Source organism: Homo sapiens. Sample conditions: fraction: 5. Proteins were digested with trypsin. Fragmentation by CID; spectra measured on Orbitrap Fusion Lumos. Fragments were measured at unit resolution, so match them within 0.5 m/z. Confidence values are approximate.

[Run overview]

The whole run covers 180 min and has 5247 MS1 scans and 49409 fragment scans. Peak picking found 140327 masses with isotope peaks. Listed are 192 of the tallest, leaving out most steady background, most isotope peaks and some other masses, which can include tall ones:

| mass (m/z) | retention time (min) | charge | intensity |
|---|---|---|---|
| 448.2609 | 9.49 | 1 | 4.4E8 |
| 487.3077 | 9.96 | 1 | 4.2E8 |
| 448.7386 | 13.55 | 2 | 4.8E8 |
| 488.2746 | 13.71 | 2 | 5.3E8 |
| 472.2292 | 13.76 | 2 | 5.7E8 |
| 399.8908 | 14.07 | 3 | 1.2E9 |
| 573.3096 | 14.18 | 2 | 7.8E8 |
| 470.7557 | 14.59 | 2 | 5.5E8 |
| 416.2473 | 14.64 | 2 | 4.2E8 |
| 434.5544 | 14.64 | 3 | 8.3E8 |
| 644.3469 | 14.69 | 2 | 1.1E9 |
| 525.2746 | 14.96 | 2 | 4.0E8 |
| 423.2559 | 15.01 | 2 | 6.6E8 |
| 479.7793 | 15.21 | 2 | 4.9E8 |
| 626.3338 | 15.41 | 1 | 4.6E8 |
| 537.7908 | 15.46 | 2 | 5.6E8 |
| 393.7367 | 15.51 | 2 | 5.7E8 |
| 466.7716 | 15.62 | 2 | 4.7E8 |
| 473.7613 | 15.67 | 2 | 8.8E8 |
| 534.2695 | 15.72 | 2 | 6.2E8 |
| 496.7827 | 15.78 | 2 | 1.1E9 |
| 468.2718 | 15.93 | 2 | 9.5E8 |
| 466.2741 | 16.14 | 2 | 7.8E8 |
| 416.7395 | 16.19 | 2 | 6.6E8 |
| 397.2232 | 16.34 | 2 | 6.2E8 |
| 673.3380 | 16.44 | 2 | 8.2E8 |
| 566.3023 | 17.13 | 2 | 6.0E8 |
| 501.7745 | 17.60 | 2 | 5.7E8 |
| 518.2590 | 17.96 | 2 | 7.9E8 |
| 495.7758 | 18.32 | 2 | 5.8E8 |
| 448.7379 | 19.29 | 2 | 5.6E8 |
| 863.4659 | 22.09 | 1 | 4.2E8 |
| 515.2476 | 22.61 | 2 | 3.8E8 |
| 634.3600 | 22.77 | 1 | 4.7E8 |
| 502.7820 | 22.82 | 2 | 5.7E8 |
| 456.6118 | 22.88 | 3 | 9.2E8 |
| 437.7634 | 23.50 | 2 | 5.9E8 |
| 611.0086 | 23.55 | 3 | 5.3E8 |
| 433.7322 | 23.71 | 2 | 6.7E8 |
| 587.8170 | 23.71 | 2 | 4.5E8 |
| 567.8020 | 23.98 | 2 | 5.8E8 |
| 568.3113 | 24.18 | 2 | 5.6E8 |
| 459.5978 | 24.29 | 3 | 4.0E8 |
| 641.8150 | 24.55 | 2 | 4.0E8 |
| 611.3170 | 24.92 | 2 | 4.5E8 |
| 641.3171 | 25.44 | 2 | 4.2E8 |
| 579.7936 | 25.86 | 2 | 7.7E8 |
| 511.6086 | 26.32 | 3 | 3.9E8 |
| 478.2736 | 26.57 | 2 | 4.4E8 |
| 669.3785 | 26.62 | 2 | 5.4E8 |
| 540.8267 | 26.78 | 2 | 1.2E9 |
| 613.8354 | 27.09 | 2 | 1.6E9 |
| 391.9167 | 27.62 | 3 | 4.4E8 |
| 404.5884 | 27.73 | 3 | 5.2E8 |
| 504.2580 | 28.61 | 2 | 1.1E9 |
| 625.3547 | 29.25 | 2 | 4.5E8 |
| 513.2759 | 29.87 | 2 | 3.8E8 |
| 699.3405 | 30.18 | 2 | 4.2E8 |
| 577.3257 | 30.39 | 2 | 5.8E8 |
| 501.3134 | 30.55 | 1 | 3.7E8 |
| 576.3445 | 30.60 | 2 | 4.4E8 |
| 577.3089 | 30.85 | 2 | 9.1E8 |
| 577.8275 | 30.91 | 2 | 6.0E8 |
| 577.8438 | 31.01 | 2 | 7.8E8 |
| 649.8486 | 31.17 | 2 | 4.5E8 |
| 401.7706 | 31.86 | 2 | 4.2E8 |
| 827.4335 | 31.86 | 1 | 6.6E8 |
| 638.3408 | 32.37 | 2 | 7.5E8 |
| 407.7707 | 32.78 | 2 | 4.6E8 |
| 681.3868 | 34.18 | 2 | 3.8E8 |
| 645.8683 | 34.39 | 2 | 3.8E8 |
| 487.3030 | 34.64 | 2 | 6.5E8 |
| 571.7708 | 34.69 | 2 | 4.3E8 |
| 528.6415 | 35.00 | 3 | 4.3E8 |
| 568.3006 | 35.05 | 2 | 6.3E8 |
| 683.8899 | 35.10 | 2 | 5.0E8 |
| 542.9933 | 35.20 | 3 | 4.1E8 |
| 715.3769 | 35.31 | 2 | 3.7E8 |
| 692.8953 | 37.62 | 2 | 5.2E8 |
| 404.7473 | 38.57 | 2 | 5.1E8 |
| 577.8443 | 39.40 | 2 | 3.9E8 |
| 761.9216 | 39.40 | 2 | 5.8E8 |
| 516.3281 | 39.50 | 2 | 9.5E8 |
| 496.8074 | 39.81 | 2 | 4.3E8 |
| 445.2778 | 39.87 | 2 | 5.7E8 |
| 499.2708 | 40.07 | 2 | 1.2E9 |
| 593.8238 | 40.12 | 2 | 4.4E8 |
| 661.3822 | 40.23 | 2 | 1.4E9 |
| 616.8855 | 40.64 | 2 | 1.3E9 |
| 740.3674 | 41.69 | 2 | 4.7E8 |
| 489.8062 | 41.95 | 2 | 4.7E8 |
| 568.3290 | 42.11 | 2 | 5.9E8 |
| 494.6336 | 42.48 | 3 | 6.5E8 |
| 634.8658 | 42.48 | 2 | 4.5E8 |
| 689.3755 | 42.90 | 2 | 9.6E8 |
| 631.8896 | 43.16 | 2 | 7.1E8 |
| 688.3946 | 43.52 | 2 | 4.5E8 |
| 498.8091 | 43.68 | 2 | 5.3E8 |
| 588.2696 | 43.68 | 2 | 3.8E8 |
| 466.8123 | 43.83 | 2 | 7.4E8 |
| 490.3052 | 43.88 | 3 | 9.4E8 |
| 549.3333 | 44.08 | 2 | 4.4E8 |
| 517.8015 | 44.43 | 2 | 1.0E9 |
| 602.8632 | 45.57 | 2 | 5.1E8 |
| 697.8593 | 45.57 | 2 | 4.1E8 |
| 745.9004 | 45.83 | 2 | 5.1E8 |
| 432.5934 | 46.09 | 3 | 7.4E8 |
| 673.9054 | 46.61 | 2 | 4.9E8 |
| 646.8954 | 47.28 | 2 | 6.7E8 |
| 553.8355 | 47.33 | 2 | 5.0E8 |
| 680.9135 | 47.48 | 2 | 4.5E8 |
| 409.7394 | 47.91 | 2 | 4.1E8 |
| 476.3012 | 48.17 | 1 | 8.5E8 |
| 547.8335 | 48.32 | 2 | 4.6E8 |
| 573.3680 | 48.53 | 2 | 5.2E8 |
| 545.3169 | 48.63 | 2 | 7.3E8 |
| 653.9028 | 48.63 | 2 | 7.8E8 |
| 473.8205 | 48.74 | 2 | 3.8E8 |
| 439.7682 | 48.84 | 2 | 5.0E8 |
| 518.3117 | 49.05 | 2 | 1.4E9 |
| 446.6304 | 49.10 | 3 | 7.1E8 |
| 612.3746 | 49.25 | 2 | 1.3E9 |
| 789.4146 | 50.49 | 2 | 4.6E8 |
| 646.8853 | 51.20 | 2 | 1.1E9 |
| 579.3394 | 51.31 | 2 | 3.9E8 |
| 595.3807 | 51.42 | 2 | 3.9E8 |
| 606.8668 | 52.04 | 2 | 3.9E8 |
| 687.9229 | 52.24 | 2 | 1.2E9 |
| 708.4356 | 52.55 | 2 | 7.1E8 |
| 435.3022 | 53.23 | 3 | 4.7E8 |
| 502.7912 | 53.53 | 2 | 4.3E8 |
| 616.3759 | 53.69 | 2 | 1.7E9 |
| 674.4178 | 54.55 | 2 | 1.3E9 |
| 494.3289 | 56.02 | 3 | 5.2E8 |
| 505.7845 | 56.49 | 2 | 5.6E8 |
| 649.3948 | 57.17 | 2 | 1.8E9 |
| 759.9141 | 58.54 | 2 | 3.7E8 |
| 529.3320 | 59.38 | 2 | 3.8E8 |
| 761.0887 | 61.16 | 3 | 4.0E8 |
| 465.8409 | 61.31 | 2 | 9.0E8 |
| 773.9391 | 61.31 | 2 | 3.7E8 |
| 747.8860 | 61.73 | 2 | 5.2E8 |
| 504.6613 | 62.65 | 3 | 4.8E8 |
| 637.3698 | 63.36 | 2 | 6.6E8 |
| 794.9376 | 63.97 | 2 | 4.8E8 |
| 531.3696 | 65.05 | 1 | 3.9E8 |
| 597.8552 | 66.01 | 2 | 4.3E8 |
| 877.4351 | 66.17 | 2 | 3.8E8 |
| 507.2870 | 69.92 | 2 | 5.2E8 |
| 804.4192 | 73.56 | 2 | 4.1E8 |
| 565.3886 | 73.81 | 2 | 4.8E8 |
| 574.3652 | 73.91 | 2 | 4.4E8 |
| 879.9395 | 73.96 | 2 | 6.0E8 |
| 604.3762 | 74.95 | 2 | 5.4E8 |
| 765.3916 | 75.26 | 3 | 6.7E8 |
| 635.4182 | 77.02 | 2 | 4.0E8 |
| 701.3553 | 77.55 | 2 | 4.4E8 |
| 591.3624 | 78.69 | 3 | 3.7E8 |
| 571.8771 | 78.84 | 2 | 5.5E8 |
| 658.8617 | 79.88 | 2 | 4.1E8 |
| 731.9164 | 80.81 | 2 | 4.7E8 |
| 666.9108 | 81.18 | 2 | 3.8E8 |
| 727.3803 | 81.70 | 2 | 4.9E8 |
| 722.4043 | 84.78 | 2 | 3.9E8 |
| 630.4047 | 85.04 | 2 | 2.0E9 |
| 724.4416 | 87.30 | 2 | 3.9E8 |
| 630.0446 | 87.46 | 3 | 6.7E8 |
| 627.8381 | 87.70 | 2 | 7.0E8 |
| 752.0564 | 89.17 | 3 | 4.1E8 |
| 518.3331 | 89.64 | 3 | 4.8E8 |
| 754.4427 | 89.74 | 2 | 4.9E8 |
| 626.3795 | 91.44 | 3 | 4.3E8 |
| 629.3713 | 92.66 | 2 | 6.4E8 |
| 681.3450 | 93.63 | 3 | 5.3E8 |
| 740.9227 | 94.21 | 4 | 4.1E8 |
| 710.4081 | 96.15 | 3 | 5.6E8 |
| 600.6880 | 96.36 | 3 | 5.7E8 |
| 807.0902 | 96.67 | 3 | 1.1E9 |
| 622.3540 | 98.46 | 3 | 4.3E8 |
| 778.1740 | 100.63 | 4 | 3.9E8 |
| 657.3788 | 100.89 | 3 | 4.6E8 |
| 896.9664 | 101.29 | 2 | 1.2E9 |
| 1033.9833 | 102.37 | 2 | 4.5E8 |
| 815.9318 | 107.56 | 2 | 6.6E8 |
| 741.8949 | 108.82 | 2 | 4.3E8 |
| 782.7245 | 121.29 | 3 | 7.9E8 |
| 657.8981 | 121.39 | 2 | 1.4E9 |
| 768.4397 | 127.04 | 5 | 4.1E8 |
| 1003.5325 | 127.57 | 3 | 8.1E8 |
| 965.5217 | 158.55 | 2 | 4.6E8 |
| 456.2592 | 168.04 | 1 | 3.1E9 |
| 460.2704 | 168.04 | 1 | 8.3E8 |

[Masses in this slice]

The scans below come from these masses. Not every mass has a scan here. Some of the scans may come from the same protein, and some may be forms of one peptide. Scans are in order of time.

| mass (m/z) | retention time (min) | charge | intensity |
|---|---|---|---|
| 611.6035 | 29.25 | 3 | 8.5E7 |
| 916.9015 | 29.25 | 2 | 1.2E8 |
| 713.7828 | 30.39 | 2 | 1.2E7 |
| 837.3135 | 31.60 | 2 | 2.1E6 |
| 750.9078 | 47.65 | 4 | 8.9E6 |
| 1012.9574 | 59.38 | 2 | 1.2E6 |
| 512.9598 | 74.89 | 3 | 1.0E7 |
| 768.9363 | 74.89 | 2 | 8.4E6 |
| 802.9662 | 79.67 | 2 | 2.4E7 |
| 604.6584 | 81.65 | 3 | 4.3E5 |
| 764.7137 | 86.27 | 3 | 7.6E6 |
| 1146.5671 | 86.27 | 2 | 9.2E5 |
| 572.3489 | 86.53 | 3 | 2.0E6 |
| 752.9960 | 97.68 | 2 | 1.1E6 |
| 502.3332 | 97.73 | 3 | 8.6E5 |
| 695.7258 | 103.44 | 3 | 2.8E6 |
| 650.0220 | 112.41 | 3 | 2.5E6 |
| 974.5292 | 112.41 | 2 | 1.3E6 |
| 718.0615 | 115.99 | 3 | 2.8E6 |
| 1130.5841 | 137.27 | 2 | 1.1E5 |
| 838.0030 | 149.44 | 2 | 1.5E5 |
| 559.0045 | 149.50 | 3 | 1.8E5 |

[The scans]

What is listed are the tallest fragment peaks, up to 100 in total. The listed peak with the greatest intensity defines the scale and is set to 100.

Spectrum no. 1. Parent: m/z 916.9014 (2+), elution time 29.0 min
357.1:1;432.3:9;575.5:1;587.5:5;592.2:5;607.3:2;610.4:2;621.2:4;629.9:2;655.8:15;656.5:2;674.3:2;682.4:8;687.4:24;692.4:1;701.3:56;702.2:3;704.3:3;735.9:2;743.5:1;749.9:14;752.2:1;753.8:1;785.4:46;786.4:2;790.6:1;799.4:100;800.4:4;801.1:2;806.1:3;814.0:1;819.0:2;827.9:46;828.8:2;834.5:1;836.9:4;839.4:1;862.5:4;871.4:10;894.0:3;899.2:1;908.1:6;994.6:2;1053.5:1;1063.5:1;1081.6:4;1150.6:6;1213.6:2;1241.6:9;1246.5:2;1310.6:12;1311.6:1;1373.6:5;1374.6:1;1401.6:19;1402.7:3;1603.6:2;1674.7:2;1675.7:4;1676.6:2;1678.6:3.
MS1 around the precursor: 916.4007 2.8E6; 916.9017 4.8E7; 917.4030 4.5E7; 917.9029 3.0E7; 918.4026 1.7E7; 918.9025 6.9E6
Identified fragments:
mz,ion
432.3,y4+
592.2,y5+
587.5,b1+
834.5,b3+
994.6,b4+
1081.6,b5+
1241.6,b6+
1401.6,b7+
701.3,b7++
749.9,b8++
799.4,b9++
827.9,b10++
656.5,b2-H2O+
1063.5,b5-H2O+
1213.6,a6+
1373.6,a7+
908.1,prec-H2O++
1402.7,b7+ isotope
Interpretation: (+229.16)-K(+229.16)SC(+57.02)C(+57.02)SC(+57.02)C(+57.02)PVGC(+57.02)
Posterior probability: 99%

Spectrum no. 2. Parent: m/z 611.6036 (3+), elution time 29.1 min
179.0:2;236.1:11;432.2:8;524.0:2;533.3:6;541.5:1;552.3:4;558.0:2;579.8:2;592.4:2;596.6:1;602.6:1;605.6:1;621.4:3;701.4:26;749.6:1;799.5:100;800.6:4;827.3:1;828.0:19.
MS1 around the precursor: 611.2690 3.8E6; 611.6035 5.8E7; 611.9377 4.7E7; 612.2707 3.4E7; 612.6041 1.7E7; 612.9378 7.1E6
The same neutral mass as scan 1, at another charge and at about the same time. Recurring here: scan 1's b7++, b9++, b10++, y4+ and y5+.
Identified fragments:
mz,ion
179.0,y1+
236.1,y2+
432.2,y4+
592.4,y5+
621.4,b6++
701.4,b7++
799.5,b9++
828.0,b10++
Interpretation: (+229.16)-K(+229.16)SC(+57.02)C(+57.02)SC(+57.02)C(+57.02)PVGC(+57.02)
Posterior probability: 99%

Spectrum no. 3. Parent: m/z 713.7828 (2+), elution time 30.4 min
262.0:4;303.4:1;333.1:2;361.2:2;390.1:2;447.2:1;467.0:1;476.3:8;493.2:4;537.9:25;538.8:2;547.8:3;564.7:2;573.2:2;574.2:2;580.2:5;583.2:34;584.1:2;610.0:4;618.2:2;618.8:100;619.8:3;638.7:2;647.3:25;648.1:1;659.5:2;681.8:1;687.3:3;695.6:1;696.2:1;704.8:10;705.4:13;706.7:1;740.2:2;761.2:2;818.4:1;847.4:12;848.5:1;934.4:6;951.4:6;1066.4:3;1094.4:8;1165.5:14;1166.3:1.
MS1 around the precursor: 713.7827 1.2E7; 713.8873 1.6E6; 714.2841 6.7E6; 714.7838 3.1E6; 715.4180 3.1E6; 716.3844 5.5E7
Identified fragments:
mz,ion
262.0,y3+
333.1,y4+
493.2,y5+
580.2,y6+
740.2,y7+
951.4,y9+
361.2,b1+
476.3,b2+
687.3,b4+
847.4,b5+
934.4,b6+
1094.4,b7+
1165.5,b8+
704.8,prec-H2O++
848.5,b5+ isotope
1166.3,b8+ isotope
Interpretation: (+229.16)-MDPNC(+57.02)SC(+57.02)AAGD
Posterior probability: 99%

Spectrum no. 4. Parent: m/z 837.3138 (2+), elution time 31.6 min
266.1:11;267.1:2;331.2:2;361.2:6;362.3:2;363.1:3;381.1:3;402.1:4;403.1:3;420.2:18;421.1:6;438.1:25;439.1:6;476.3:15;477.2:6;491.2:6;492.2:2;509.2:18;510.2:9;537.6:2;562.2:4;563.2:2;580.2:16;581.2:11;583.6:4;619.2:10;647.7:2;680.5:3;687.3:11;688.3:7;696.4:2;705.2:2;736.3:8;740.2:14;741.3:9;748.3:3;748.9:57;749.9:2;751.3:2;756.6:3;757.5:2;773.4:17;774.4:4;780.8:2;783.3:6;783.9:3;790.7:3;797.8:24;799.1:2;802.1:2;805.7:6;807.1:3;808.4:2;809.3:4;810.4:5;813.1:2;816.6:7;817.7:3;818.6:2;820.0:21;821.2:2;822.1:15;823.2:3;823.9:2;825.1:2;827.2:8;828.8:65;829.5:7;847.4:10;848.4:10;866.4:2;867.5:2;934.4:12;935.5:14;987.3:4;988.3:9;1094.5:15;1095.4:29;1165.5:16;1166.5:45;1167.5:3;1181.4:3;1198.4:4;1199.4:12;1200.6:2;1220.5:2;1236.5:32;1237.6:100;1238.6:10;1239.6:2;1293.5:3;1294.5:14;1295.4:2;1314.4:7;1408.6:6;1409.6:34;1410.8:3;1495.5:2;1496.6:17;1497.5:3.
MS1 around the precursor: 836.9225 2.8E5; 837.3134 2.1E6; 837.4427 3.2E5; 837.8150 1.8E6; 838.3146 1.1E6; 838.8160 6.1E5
Compared with scan 3, the neutral mass is about 247.06 Da heavier. Shared peaks include that scan's b1+, b2+, b4+, b5+, b6+, b7+ and b8+. Moved by the same mass: that scan's y3+ to 509.2 (y5+ here), y4+ to 580.2 (y6+ here), y5+ to 740.2 (y7+ here), y6+ to 827.2 (y8+ here), y7+ to 987.3 (y9+ here).
Identified fragments:
mz,ion
266.1,y2+
381.1,y3+
438.1,y4+
509.2,y5+
580.2,y6+
740.2,y7+
827.2,y8+
987.3,y9+
1198.4,y11+
361.2,b1+
476.3,b2+
687.3,b4+
847.4,b5+
934.4,b6+
1094.5,b7+
1165.5,b8+
1236.5,b9+
1293.5,b10+
1408.6,b11+
1495.5,b12+
363.1,y3-H2O+
420.2,y4-H2O+
491.2,y5-H2O+
562.2,y6-H2O+
809.3,y8-H2O+
1181.4,y11-NH3+
828.8,prec-H2O++
439.1,y4+ isotope
477.2,b2+ isotope
492.2,y5-H2O+ isotope
688.3,b4+ isotope
741.3,y7+ isotope
Interpretation: (+229.16)-MDPNC(+57.02)SC(+57.02)AAGDSC(+57.02)
Posterior probability: 99%

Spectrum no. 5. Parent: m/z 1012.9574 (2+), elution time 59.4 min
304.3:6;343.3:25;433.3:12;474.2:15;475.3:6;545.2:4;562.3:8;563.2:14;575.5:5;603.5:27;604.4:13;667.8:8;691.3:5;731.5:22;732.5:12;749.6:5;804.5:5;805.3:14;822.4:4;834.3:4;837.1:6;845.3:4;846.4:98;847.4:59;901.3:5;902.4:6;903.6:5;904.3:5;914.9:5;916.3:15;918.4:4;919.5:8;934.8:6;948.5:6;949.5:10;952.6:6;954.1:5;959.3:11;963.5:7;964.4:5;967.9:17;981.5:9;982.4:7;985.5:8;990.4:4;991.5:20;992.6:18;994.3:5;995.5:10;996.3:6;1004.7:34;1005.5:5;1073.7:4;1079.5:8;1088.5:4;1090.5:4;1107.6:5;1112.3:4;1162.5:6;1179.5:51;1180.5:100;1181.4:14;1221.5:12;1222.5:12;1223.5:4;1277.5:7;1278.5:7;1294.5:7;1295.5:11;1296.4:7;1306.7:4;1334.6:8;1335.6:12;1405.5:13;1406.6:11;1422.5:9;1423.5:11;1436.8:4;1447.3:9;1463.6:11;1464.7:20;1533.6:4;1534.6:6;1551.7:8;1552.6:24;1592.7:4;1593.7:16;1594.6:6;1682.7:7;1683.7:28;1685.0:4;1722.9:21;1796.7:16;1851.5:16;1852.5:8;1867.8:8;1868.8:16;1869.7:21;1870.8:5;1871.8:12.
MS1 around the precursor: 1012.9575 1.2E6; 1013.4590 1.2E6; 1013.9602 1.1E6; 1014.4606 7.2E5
Identified fragments:
mz,ion
304.3,y2+
433.3,y3+
562.3,y4+
691.3,y5+
804.5,y6+
918.4,y7+
1179.5,y9+
1294.5,y10+
1422.5,y11+
1551.7,y12+
1682.7,y13+
343.3,b1+
474.2,b2+
603.5,b3+
731.5,b4+
846.4,b5+
1107.6,b7+
1221.5,b8+
1334.6,b9+
1463.6,b10+
1592.7,b11+
545.2,y4-NH3+
901.3,y7-NH3+
1162.5,y9-NH3+
1277.5,y10-NH3+
1405.5,y11-NH3+
1533.6,y12-H2O+
1534.6,y12-NH3+
1090.5,b7-NH3+
575.5,a3+
919.5,a6+
1079.5,a7+
1306.7,a9+
475.3,b2+ isotope
604.4,b3+ isotope
732.5,b4+ isotope
847.4,b5+ isotope
1222.5,b8+ isotope
1278.5,y10-NH3+ isotope
1406.6,y11-NH3+ isotope
Interpretation: (+229.16)-LMEQDTC(+57.02)NLEEEER
Posterior probability: 99%

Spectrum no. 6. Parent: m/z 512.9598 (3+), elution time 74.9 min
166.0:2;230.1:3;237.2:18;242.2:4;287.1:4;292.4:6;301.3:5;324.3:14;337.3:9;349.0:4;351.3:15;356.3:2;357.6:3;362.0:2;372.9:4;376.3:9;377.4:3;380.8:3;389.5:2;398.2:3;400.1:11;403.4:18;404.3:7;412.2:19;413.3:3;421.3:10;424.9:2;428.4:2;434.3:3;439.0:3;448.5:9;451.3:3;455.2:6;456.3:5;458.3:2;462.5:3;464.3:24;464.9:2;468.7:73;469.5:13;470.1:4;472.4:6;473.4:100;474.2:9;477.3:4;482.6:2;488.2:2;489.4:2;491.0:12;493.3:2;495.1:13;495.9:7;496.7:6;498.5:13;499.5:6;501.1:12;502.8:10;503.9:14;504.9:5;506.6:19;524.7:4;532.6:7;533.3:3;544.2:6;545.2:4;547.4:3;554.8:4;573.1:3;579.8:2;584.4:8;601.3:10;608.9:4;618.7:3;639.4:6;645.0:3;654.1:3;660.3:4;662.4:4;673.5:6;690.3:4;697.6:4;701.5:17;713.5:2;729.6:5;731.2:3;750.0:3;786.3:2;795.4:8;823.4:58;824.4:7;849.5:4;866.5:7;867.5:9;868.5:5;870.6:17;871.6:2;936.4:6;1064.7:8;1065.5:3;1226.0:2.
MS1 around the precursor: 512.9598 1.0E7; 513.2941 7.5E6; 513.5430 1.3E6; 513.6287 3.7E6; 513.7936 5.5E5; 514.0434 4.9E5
Identified fragments:
mz,ion
376.3,y1+
473.4,y2+
237.2,y2++
601.3,y3+
547.4,y7++
660.3,b4+
823.4,b5+
412.2,b5++
936.4,b6+
468.7,b6++
1064.7,b7+
584.4,y3-NH3+
403.4,b5-H2O++
377.4,y1+ isotope
474.2,y2+ isotope
824.4,b5+ isotope
1065.5,b7+ isotope
Interpretation: (+229.16)-DVESYLQPK(+229.16)
Posterior probability: 99%

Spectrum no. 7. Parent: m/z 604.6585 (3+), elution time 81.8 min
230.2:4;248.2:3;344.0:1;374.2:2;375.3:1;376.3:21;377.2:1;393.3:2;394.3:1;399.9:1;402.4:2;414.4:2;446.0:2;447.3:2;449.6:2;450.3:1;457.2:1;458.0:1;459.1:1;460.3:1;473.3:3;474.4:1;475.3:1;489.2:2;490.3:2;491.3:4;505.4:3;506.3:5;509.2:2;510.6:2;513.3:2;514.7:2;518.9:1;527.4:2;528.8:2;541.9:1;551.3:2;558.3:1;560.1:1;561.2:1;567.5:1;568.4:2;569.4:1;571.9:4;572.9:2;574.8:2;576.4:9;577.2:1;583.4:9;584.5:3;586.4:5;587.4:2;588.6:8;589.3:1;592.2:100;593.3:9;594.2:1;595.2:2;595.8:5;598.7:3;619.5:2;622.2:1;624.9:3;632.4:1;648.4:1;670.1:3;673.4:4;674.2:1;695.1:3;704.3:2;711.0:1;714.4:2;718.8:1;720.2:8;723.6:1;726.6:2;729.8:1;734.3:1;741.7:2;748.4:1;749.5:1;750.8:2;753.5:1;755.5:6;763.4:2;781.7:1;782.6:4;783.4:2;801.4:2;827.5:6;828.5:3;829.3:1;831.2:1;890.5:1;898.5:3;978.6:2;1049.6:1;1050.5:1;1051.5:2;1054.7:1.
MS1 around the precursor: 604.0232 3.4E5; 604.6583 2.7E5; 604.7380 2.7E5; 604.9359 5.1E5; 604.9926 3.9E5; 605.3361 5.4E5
Identified fragments:
mz,ion
374.2,y3+
473.3,y4+
673.4,y6+
801.4,y7+
714.4,b6+
827.5,b7+
898.5,b8+
506.3,b9++
720.2,b13++
755.5,b14++
474.4,y4+ isotope
674.2,y6+ isotope
828.5,b7+ isotope
Interpretation: (+42.01)-ASREEVLALQAEVAQR
Posterior probability: 40%

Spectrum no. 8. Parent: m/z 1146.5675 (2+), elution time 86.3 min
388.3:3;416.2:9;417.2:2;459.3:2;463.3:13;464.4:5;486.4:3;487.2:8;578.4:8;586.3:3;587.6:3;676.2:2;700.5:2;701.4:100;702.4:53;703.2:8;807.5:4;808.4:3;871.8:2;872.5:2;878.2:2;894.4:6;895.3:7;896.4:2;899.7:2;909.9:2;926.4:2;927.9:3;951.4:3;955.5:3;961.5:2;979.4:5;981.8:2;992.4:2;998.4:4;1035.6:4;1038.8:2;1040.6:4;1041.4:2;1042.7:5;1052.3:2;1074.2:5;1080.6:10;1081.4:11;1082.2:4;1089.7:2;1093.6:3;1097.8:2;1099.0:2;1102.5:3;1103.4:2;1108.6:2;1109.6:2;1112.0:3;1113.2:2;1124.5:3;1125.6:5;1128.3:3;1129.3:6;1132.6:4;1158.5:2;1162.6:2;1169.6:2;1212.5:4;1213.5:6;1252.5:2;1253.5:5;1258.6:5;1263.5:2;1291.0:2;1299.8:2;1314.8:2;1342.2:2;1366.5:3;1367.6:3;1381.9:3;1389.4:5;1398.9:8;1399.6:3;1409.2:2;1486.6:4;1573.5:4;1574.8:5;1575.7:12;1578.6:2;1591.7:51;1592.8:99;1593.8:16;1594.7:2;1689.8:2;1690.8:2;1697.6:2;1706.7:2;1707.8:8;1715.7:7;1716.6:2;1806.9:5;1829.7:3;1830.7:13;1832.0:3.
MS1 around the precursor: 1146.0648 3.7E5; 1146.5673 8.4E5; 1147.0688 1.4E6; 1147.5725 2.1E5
Identified fragments:
mz,ion
463.3,y2+
578.4,y3+
807.5,y5+
894.4,y6+
1080.6,y7+
1252.5,y9+
1366.5,y10+
1591.7,y12+
416.2,b1+
487.2,b2+
586.3,b3+
701.4,b4+
926.4,b6+
1040.6,b7+
1212.5,b9+
1398.9,b10+
1829.7,b14+
1574.8,y12-NH3+
1689.8,y13-NH3+
1124.5,b8-NH3+
388.3,a1+
417.2,b1+ isotope
464.4,y2+ isotope
702.4,b4+ isotope
1041.4,b7+ isotope
1690.8,y13-NH3+ isotope
Interpretation: (+229.16)-WAVDPQNTAWSNDDSK(+229.16)
Posterior probability: 99%

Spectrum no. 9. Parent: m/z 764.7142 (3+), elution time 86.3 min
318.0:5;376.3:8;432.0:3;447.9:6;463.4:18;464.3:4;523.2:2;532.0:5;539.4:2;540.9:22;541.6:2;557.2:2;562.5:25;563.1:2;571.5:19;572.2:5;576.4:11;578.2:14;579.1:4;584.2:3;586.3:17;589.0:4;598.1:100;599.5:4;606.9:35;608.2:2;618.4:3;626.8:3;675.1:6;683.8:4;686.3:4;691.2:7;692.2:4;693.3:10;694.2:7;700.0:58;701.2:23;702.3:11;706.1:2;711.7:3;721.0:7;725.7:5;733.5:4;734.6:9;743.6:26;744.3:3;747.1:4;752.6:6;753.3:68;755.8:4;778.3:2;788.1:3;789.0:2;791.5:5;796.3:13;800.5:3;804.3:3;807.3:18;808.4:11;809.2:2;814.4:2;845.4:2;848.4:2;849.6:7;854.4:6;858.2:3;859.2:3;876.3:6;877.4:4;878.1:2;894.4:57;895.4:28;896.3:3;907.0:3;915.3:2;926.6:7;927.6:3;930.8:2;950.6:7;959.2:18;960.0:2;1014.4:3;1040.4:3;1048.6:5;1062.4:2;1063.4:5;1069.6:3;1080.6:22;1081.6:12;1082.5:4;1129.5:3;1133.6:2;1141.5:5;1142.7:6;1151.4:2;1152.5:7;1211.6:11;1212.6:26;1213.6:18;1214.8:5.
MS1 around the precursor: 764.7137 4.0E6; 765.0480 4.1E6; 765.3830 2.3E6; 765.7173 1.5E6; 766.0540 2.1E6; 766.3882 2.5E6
Same neutral mass as scan 8, at another charge and at about the same time. Shared peaks include scan 8's b3+, b7+, b9+, y2+, y3+, y5+, y6+ and y7+.
Identified fragments:
mz,ion
463.4,y2+
578.2,y3+
693.3,y4+
807.3,y5+
894.4,y6+
1080.6,y7+
540.9,y7++
1151.4,y8+
576.4,y8++
626.8,y9++
683.8,y10++
796.3,y12++
586.3,b3+
1040.4,b7+
1141.5,b8+
571.5,b8++
1212.6,b9+
606.9,b9++
700.0,b10++
743.6,b11++
959.2,b15++
1062.4,y7-H2O+
562.5,b8-H2O++
598.1,b9-H2O++
734.6,b11-H2O++
464.3,y2+ isotope
579.1,y3+ isotope
808.4,y5+ isotope
895.4,y6+ isotope
1081.6,y7+ isotope
1213.6,b9+ isotope
Interpretation: (+229.16)-WAVDPQNTAWSNDDSK(+229.16)
Posterior probability: 99%

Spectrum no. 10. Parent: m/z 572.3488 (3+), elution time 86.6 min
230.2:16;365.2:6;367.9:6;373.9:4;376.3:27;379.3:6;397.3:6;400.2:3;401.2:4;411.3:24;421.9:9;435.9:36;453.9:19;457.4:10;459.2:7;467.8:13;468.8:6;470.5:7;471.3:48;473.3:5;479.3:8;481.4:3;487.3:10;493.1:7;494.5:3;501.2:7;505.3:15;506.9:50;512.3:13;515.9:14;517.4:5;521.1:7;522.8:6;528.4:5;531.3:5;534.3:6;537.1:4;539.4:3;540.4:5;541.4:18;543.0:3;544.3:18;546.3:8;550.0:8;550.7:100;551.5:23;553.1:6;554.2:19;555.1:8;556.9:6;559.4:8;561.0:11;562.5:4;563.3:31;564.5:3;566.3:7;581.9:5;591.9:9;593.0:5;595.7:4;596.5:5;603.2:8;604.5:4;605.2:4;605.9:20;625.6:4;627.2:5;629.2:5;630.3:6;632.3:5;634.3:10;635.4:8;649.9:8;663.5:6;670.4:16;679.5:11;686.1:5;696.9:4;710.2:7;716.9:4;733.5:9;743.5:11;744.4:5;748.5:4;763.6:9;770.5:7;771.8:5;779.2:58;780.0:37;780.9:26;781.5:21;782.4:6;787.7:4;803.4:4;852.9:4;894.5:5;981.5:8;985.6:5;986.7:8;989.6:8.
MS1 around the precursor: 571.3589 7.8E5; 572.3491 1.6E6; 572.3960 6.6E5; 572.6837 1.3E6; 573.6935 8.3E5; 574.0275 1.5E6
Identified fragments:
mz,ion
376.3,y1+
505.3,y2+
634.3,y3+
781.5,y4+
894.5,y5+
981.5,y6+
411.3,b3++
467.8,b4++
541.4,b5++
605.9,b6++
670.4,b7++
487.3,y2-H2O+
782.4,y4+ isotope
Interpretation: (+229.16)-K(+229.16)FSIFEEK(+229.16)
Posterior probability: 99%

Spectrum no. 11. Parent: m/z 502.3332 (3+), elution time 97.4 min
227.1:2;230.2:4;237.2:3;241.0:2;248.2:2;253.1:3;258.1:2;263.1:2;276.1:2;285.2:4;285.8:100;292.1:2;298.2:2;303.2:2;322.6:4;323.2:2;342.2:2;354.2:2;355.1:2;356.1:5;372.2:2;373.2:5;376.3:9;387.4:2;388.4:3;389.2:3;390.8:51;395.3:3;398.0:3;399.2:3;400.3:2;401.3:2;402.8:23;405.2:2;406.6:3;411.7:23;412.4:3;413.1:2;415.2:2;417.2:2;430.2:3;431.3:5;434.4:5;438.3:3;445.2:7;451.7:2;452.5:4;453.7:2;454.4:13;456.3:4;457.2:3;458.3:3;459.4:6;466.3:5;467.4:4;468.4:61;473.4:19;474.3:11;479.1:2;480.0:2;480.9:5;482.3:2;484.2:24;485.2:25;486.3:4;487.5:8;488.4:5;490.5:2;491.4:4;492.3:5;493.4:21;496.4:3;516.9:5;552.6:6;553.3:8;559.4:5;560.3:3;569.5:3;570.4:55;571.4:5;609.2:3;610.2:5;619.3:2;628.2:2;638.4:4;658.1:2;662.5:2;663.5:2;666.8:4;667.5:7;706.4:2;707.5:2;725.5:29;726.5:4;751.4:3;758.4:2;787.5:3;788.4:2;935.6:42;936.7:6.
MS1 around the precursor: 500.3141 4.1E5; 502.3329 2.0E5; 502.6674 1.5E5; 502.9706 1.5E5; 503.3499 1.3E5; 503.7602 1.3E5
Identified fragments:
mz,ion
376.3,y1+
473.4,y2+
570.4,y3+
285.8,y3++
390.8,y5++
484.2,y7++
638.4,b4+
725.5,b5+
411.7,b6++
935.6,b7+
468.4,b7++
553.3,y3-NH3+
402.8,b6-H2O++
571.4,y3+ isotope
726.5,b5+ isotope
936.7,b7+ isotope
Interpretation: (+229.16)-LVPVSPLPPK(+229.16)
Posterior probability: 99%

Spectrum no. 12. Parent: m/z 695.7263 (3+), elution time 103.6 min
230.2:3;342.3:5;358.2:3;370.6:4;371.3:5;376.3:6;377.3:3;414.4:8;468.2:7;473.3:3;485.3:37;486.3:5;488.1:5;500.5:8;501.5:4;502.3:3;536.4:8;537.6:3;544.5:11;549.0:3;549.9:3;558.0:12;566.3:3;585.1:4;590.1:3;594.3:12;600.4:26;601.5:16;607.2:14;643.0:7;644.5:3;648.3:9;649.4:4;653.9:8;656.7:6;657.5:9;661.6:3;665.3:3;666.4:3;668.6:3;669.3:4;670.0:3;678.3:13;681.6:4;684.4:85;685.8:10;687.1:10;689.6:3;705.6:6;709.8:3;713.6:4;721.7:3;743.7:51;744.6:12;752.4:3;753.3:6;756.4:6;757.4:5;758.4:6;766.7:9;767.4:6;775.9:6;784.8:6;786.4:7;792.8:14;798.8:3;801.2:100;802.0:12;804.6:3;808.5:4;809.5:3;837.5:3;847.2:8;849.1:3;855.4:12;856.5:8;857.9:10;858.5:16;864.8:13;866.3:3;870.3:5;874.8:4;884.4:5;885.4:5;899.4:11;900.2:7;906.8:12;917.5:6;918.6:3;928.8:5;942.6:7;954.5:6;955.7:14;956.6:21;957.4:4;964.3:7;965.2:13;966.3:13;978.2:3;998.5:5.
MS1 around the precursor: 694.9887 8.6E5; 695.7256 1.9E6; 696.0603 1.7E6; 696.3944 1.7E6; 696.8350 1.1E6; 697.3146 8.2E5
Identified fragments:
mz,ion
371.3,y3+
485.3,y4+
600.4,y5+
899.4,y8+
864.8,y15++
804.6,b5+
917.5,b6+
594.3,b8++
685.8,b10++
743.7,b11++
801.2,b12++
857.9,b13++
906.8,b14++
486.3,y4+ isotope
900.2,y8+ isotope
918.6,b6+ isotope
Interpretation: (+229.16)-QIFSVILRPSDDNPVR
Posterior probability: 99%

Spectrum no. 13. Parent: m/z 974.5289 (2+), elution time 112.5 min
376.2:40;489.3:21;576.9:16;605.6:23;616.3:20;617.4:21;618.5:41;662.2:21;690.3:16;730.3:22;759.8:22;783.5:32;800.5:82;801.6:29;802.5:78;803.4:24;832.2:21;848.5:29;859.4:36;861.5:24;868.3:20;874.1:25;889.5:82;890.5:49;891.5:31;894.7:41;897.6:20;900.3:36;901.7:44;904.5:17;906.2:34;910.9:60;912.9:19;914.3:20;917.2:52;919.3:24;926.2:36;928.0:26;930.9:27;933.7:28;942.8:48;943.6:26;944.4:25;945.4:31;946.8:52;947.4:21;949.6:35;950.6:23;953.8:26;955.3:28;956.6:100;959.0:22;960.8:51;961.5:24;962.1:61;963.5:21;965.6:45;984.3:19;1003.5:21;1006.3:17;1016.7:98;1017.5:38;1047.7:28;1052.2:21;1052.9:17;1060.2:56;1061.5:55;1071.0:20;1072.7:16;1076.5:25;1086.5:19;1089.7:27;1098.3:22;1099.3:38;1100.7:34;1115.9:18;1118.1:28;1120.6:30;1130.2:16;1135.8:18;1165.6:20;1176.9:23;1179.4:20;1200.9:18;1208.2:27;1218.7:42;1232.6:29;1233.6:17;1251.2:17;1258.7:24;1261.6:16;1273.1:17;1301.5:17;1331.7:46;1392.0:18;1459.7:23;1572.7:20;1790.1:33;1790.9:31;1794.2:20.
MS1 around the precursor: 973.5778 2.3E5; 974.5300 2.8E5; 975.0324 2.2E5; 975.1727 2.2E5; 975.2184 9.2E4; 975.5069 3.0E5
Identified fragments:
mz,ion
376.2,y1+
489.3,y2+
618.5,y3+
848.5,y5+
961.5,y6+
1089.7,y7+
1218.7,y8+
1331.7,y9+
617.4,b3+
730.3,b4+
859.4,b5+
1100.7,b7+
1459.7,b10+
1572.7,b11+
965.6,prec-H2O++
Interpretation: (+229.16)-EEEIEQLTEELK(+229.16)
Posterior probability: 90%

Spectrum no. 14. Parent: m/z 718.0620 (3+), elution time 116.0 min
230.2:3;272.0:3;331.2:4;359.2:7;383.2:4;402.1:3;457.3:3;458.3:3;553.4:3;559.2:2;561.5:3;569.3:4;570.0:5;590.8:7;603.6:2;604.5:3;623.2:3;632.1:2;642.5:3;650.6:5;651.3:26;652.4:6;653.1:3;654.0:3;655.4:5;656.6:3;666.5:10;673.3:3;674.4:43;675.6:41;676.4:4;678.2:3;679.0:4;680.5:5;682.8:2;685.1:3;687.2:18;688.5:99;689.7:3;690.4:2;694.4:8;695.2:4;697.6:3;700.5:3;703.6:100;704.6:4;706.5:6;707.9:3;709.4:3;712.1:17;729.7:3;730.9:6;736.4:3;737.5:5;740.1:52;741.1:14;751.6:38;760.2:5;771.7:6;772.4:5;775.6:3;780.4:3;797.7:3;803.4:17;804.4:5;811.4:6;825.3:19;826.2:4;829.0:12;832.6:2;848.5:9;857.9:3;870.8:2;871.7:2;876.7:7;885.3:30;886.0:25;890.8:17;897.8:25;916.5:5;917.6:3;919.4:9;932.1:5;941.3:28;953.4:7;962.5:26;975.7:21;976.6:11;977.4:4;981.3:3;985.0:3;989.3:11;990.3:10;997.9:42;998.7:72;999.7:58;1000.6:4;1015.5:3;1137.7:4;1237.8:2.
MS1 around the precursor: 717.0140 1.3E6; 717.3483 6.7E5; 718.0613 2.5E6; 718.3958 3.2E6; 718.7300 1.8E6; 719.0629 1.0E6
Identified fragments:
mz,ion
651.3,y5+
780.4,y6+
1137.7,y7+
569.3,y7++
740.1,y10++
897.8,y13++
359.2,b1+
559.2,b3+
674.4,b4+
803.4,b5+
916.5,b6+
1015.5,b7+
687.2,b8++
751.6,b9++
825.3,b10++
890.8,b11++
941.3,b12++
989.3,b13++
666.5,y9-H2O++
712.1,prec-H2O+++
652.4,y5+ isotope
804.4,b5+ isotope
917.6,b6+ isotope
Interpretation: (+229.16)-EVTDEIVK(+229.16)EFMTPR
Posterior probability: 99%

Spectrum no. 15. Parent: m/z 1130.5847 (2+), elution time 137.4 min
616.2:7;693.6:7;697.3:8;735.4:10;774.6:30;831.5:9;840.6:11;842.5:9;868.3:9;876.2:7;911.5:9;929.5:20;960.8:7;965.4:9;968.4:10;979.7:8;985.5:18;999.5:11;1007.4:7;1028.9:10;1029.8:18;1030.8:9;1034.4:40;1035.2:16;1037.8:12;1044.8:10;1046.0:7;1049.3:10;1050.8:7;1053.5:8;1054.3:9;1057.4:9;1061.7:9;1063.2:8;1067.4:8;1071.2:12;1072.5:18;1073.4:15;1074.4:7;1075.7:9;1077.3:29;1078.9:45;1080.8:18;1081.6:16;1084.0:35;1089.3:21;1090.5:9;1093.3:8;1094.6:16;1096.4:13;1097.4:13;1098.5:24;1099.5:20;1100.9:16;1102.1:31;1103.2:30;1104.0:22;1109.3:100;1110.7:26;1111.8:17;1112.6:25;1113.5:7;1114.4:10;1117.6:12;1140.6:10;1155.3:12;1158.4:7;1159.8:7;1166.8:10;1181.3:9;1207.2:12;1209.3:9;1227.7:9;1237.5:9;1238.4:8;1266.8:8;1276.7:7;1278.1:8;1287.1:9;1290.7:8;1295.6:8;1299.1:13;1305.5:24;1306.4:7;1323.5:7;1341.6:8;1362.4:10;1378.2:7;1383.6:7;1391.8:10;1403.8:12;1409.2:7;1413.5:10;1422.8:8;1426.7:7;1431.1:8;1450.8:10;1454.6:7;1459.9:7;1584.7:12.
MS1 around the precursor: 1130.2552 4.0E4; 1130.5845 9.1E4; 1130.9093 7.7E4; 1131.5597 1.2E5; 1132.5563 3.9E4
Identified fragments: -
Interpretation: unknown

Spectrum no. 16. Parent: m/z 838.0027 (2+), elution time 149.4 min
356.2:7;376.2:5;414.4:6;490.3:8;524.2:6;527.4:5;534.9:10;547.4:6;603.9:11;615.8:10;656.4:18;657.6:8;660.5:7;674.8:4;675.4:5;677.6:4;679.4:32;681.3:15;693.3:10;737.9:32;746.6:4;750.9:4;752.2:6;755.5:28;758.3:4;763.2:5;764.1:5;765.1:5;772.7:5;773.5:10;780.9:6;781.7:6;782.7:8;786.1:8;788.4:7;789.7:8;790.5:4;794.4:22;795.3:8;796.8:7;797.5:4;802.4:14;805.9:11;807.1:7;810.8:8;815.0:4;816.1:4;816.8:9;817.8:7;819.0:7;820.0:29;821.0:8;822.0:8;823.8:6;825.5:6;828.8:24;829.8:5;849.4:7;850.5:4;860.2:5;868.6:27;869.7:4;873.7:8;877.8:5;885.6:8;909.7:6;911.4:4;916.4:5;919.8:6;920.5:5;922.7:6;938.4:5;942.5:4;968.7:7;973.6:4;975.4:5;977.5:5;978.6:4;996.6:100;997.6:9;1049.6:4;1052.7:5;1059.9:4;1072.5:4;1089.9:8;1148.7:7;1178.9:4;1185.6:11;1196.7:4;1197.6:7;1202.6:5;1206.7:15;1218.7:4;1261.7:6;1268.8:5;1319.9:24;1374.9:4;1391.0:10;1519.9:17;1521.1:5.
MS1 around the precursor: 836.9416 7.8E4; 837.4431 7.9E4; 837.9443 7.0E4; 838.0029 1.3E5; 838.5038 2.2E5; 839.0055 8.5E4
Identified fragments:
mz,ion
356.2,y3+
679.4,y6+
1148.7,y10+
1261.7,y11+
1374.9,y12+
414.4,b2+
527.4,b3+
656.4,b4+
755.5,b5+
868.6,b6+
996.6,b7+
1206.7,b9+
1319.9,b10+
1391.0,b11+
1519.9,b12+
968.7,a7+
828.8,prec-H2O++
657.6,b4+ isotope
869.7,b6+ isotope
997.6,b7+ isotope
1521.1,b12+ isotope
Interpretation: (+229.16)-ALIEVLQPLIAEH
Posterior probability: 99%

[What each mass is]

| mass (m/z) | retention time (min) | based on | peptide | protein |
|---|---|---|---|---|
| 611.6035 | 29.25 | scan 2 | (+229.16)-K(+229.16)SC(+57.02)C(+57.02)SC(+57.02)C(+57.02)PVGC(+57.02) | MT2A (or a close relative) |
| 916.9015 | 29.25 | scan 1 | (+229.16)-K(+229.16)SC(+57.02)C(+57.02)SC(+57.02)C(+57.02)PVGC(+57.02) | MT2A (or a close relative) |
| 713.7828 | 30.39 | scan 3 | (+229.16)-MDPNC(+57.02)SC(+57.02)AAGD | MT2A |
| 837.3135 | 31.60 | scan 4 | (+229.16)-MDPNC(+57.02)SC(+57.02)AAGDSC(+57.02) | MT2A |
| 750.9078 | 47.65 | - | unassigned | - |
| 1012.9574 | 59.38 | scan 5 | (+229.16)-LMEQDTC(+57.02)NLEEEER | SMC5 |
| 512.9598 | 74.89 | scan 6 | (+229.16)-DVESYLQPK(+229.16) | PINX1 |
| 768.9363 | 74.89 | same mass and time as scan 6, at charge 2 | (+229.16)-DVESYLQPK(+229.16) | PINX1 |
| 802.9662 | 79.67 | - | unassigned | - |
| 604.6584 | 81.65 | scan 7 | (+42.01)-ASREEVLALQAEVAQR (only a guess) | MOCS3, if the peptide is right |
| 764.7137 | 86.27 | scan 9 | (+229.16)-WAVDPQNTAWSNDDSK(+229.16) | PINX1 |
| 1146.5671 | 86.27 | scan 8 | (+229.16)-WAVDPQNTAWSNDDSK(+229.16) | PINX1 |
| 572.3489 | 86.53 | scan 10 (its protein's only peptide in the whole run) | (+229.16)-K(+229.16)FSIFEEK(+229.16) | RWDD2B (rests on one peptide) |
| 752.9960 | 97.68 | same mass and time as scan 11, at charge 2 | (+229.16)-LVPVSPLPPK(+229.16) | MOCS3 |
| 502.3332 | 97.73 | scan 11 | (+229.16)-LVPVSPLPPK(+229.16) | MOCS3 |
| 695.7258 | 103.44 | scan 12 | (+229.16)-QIFSVILRPSDDNPVR | POLR3A |
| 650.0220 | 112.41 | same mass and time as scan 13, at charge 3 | (+229.16)-EEEIEQLTEELK(+229.16) | SMC5 |
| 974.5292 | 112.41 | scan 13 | (+229.16)-EEEIEQLTEELK(+229.16) | SMC5 |
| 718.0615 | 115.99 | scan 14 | (+229.16)-EVTDEIVK(+229.16)EFMTPR | WARS1 |
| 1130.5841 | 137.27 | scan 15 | unassigned | - |
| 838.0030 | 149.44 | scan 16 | (+229.16)-ALIEVLQPLIAEH | WARS1 |
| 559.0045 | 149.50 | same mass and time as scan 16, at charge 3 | (+229.16)-ALIEVLQPLIAEH | WARS1 |

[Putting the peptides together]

- Scans 1, 2, 3 and 4: 3 peptides of Metallothionein-2 (MT2A, P02795). These scans cover residues 1-13 and 31-41 of its 61 residues. 1 of the peptides could also come from a close relative.
- Scans 5 and 13: 2 peptides of Structural maintenance of chromosomes protein 5 (SMC5, Q8IY18). These scans cover residues 720-733 and 897-908 of its 1101 residues.
- Scans 6, 8 and 9: 2 peptides of PIN2/TERF1-interacting telomerase inhibitor 1 (PINX1, Q96BK5). These scans cover residues 13-28 and 223-231 of its 328 residues.
- Scans 14 and 16: 2 peptides of Tryptophan--tRNA ligase, cytoplasmic (WARS1, P23381). These scans cover residues 433-445 and 451-464 of its 471 residues.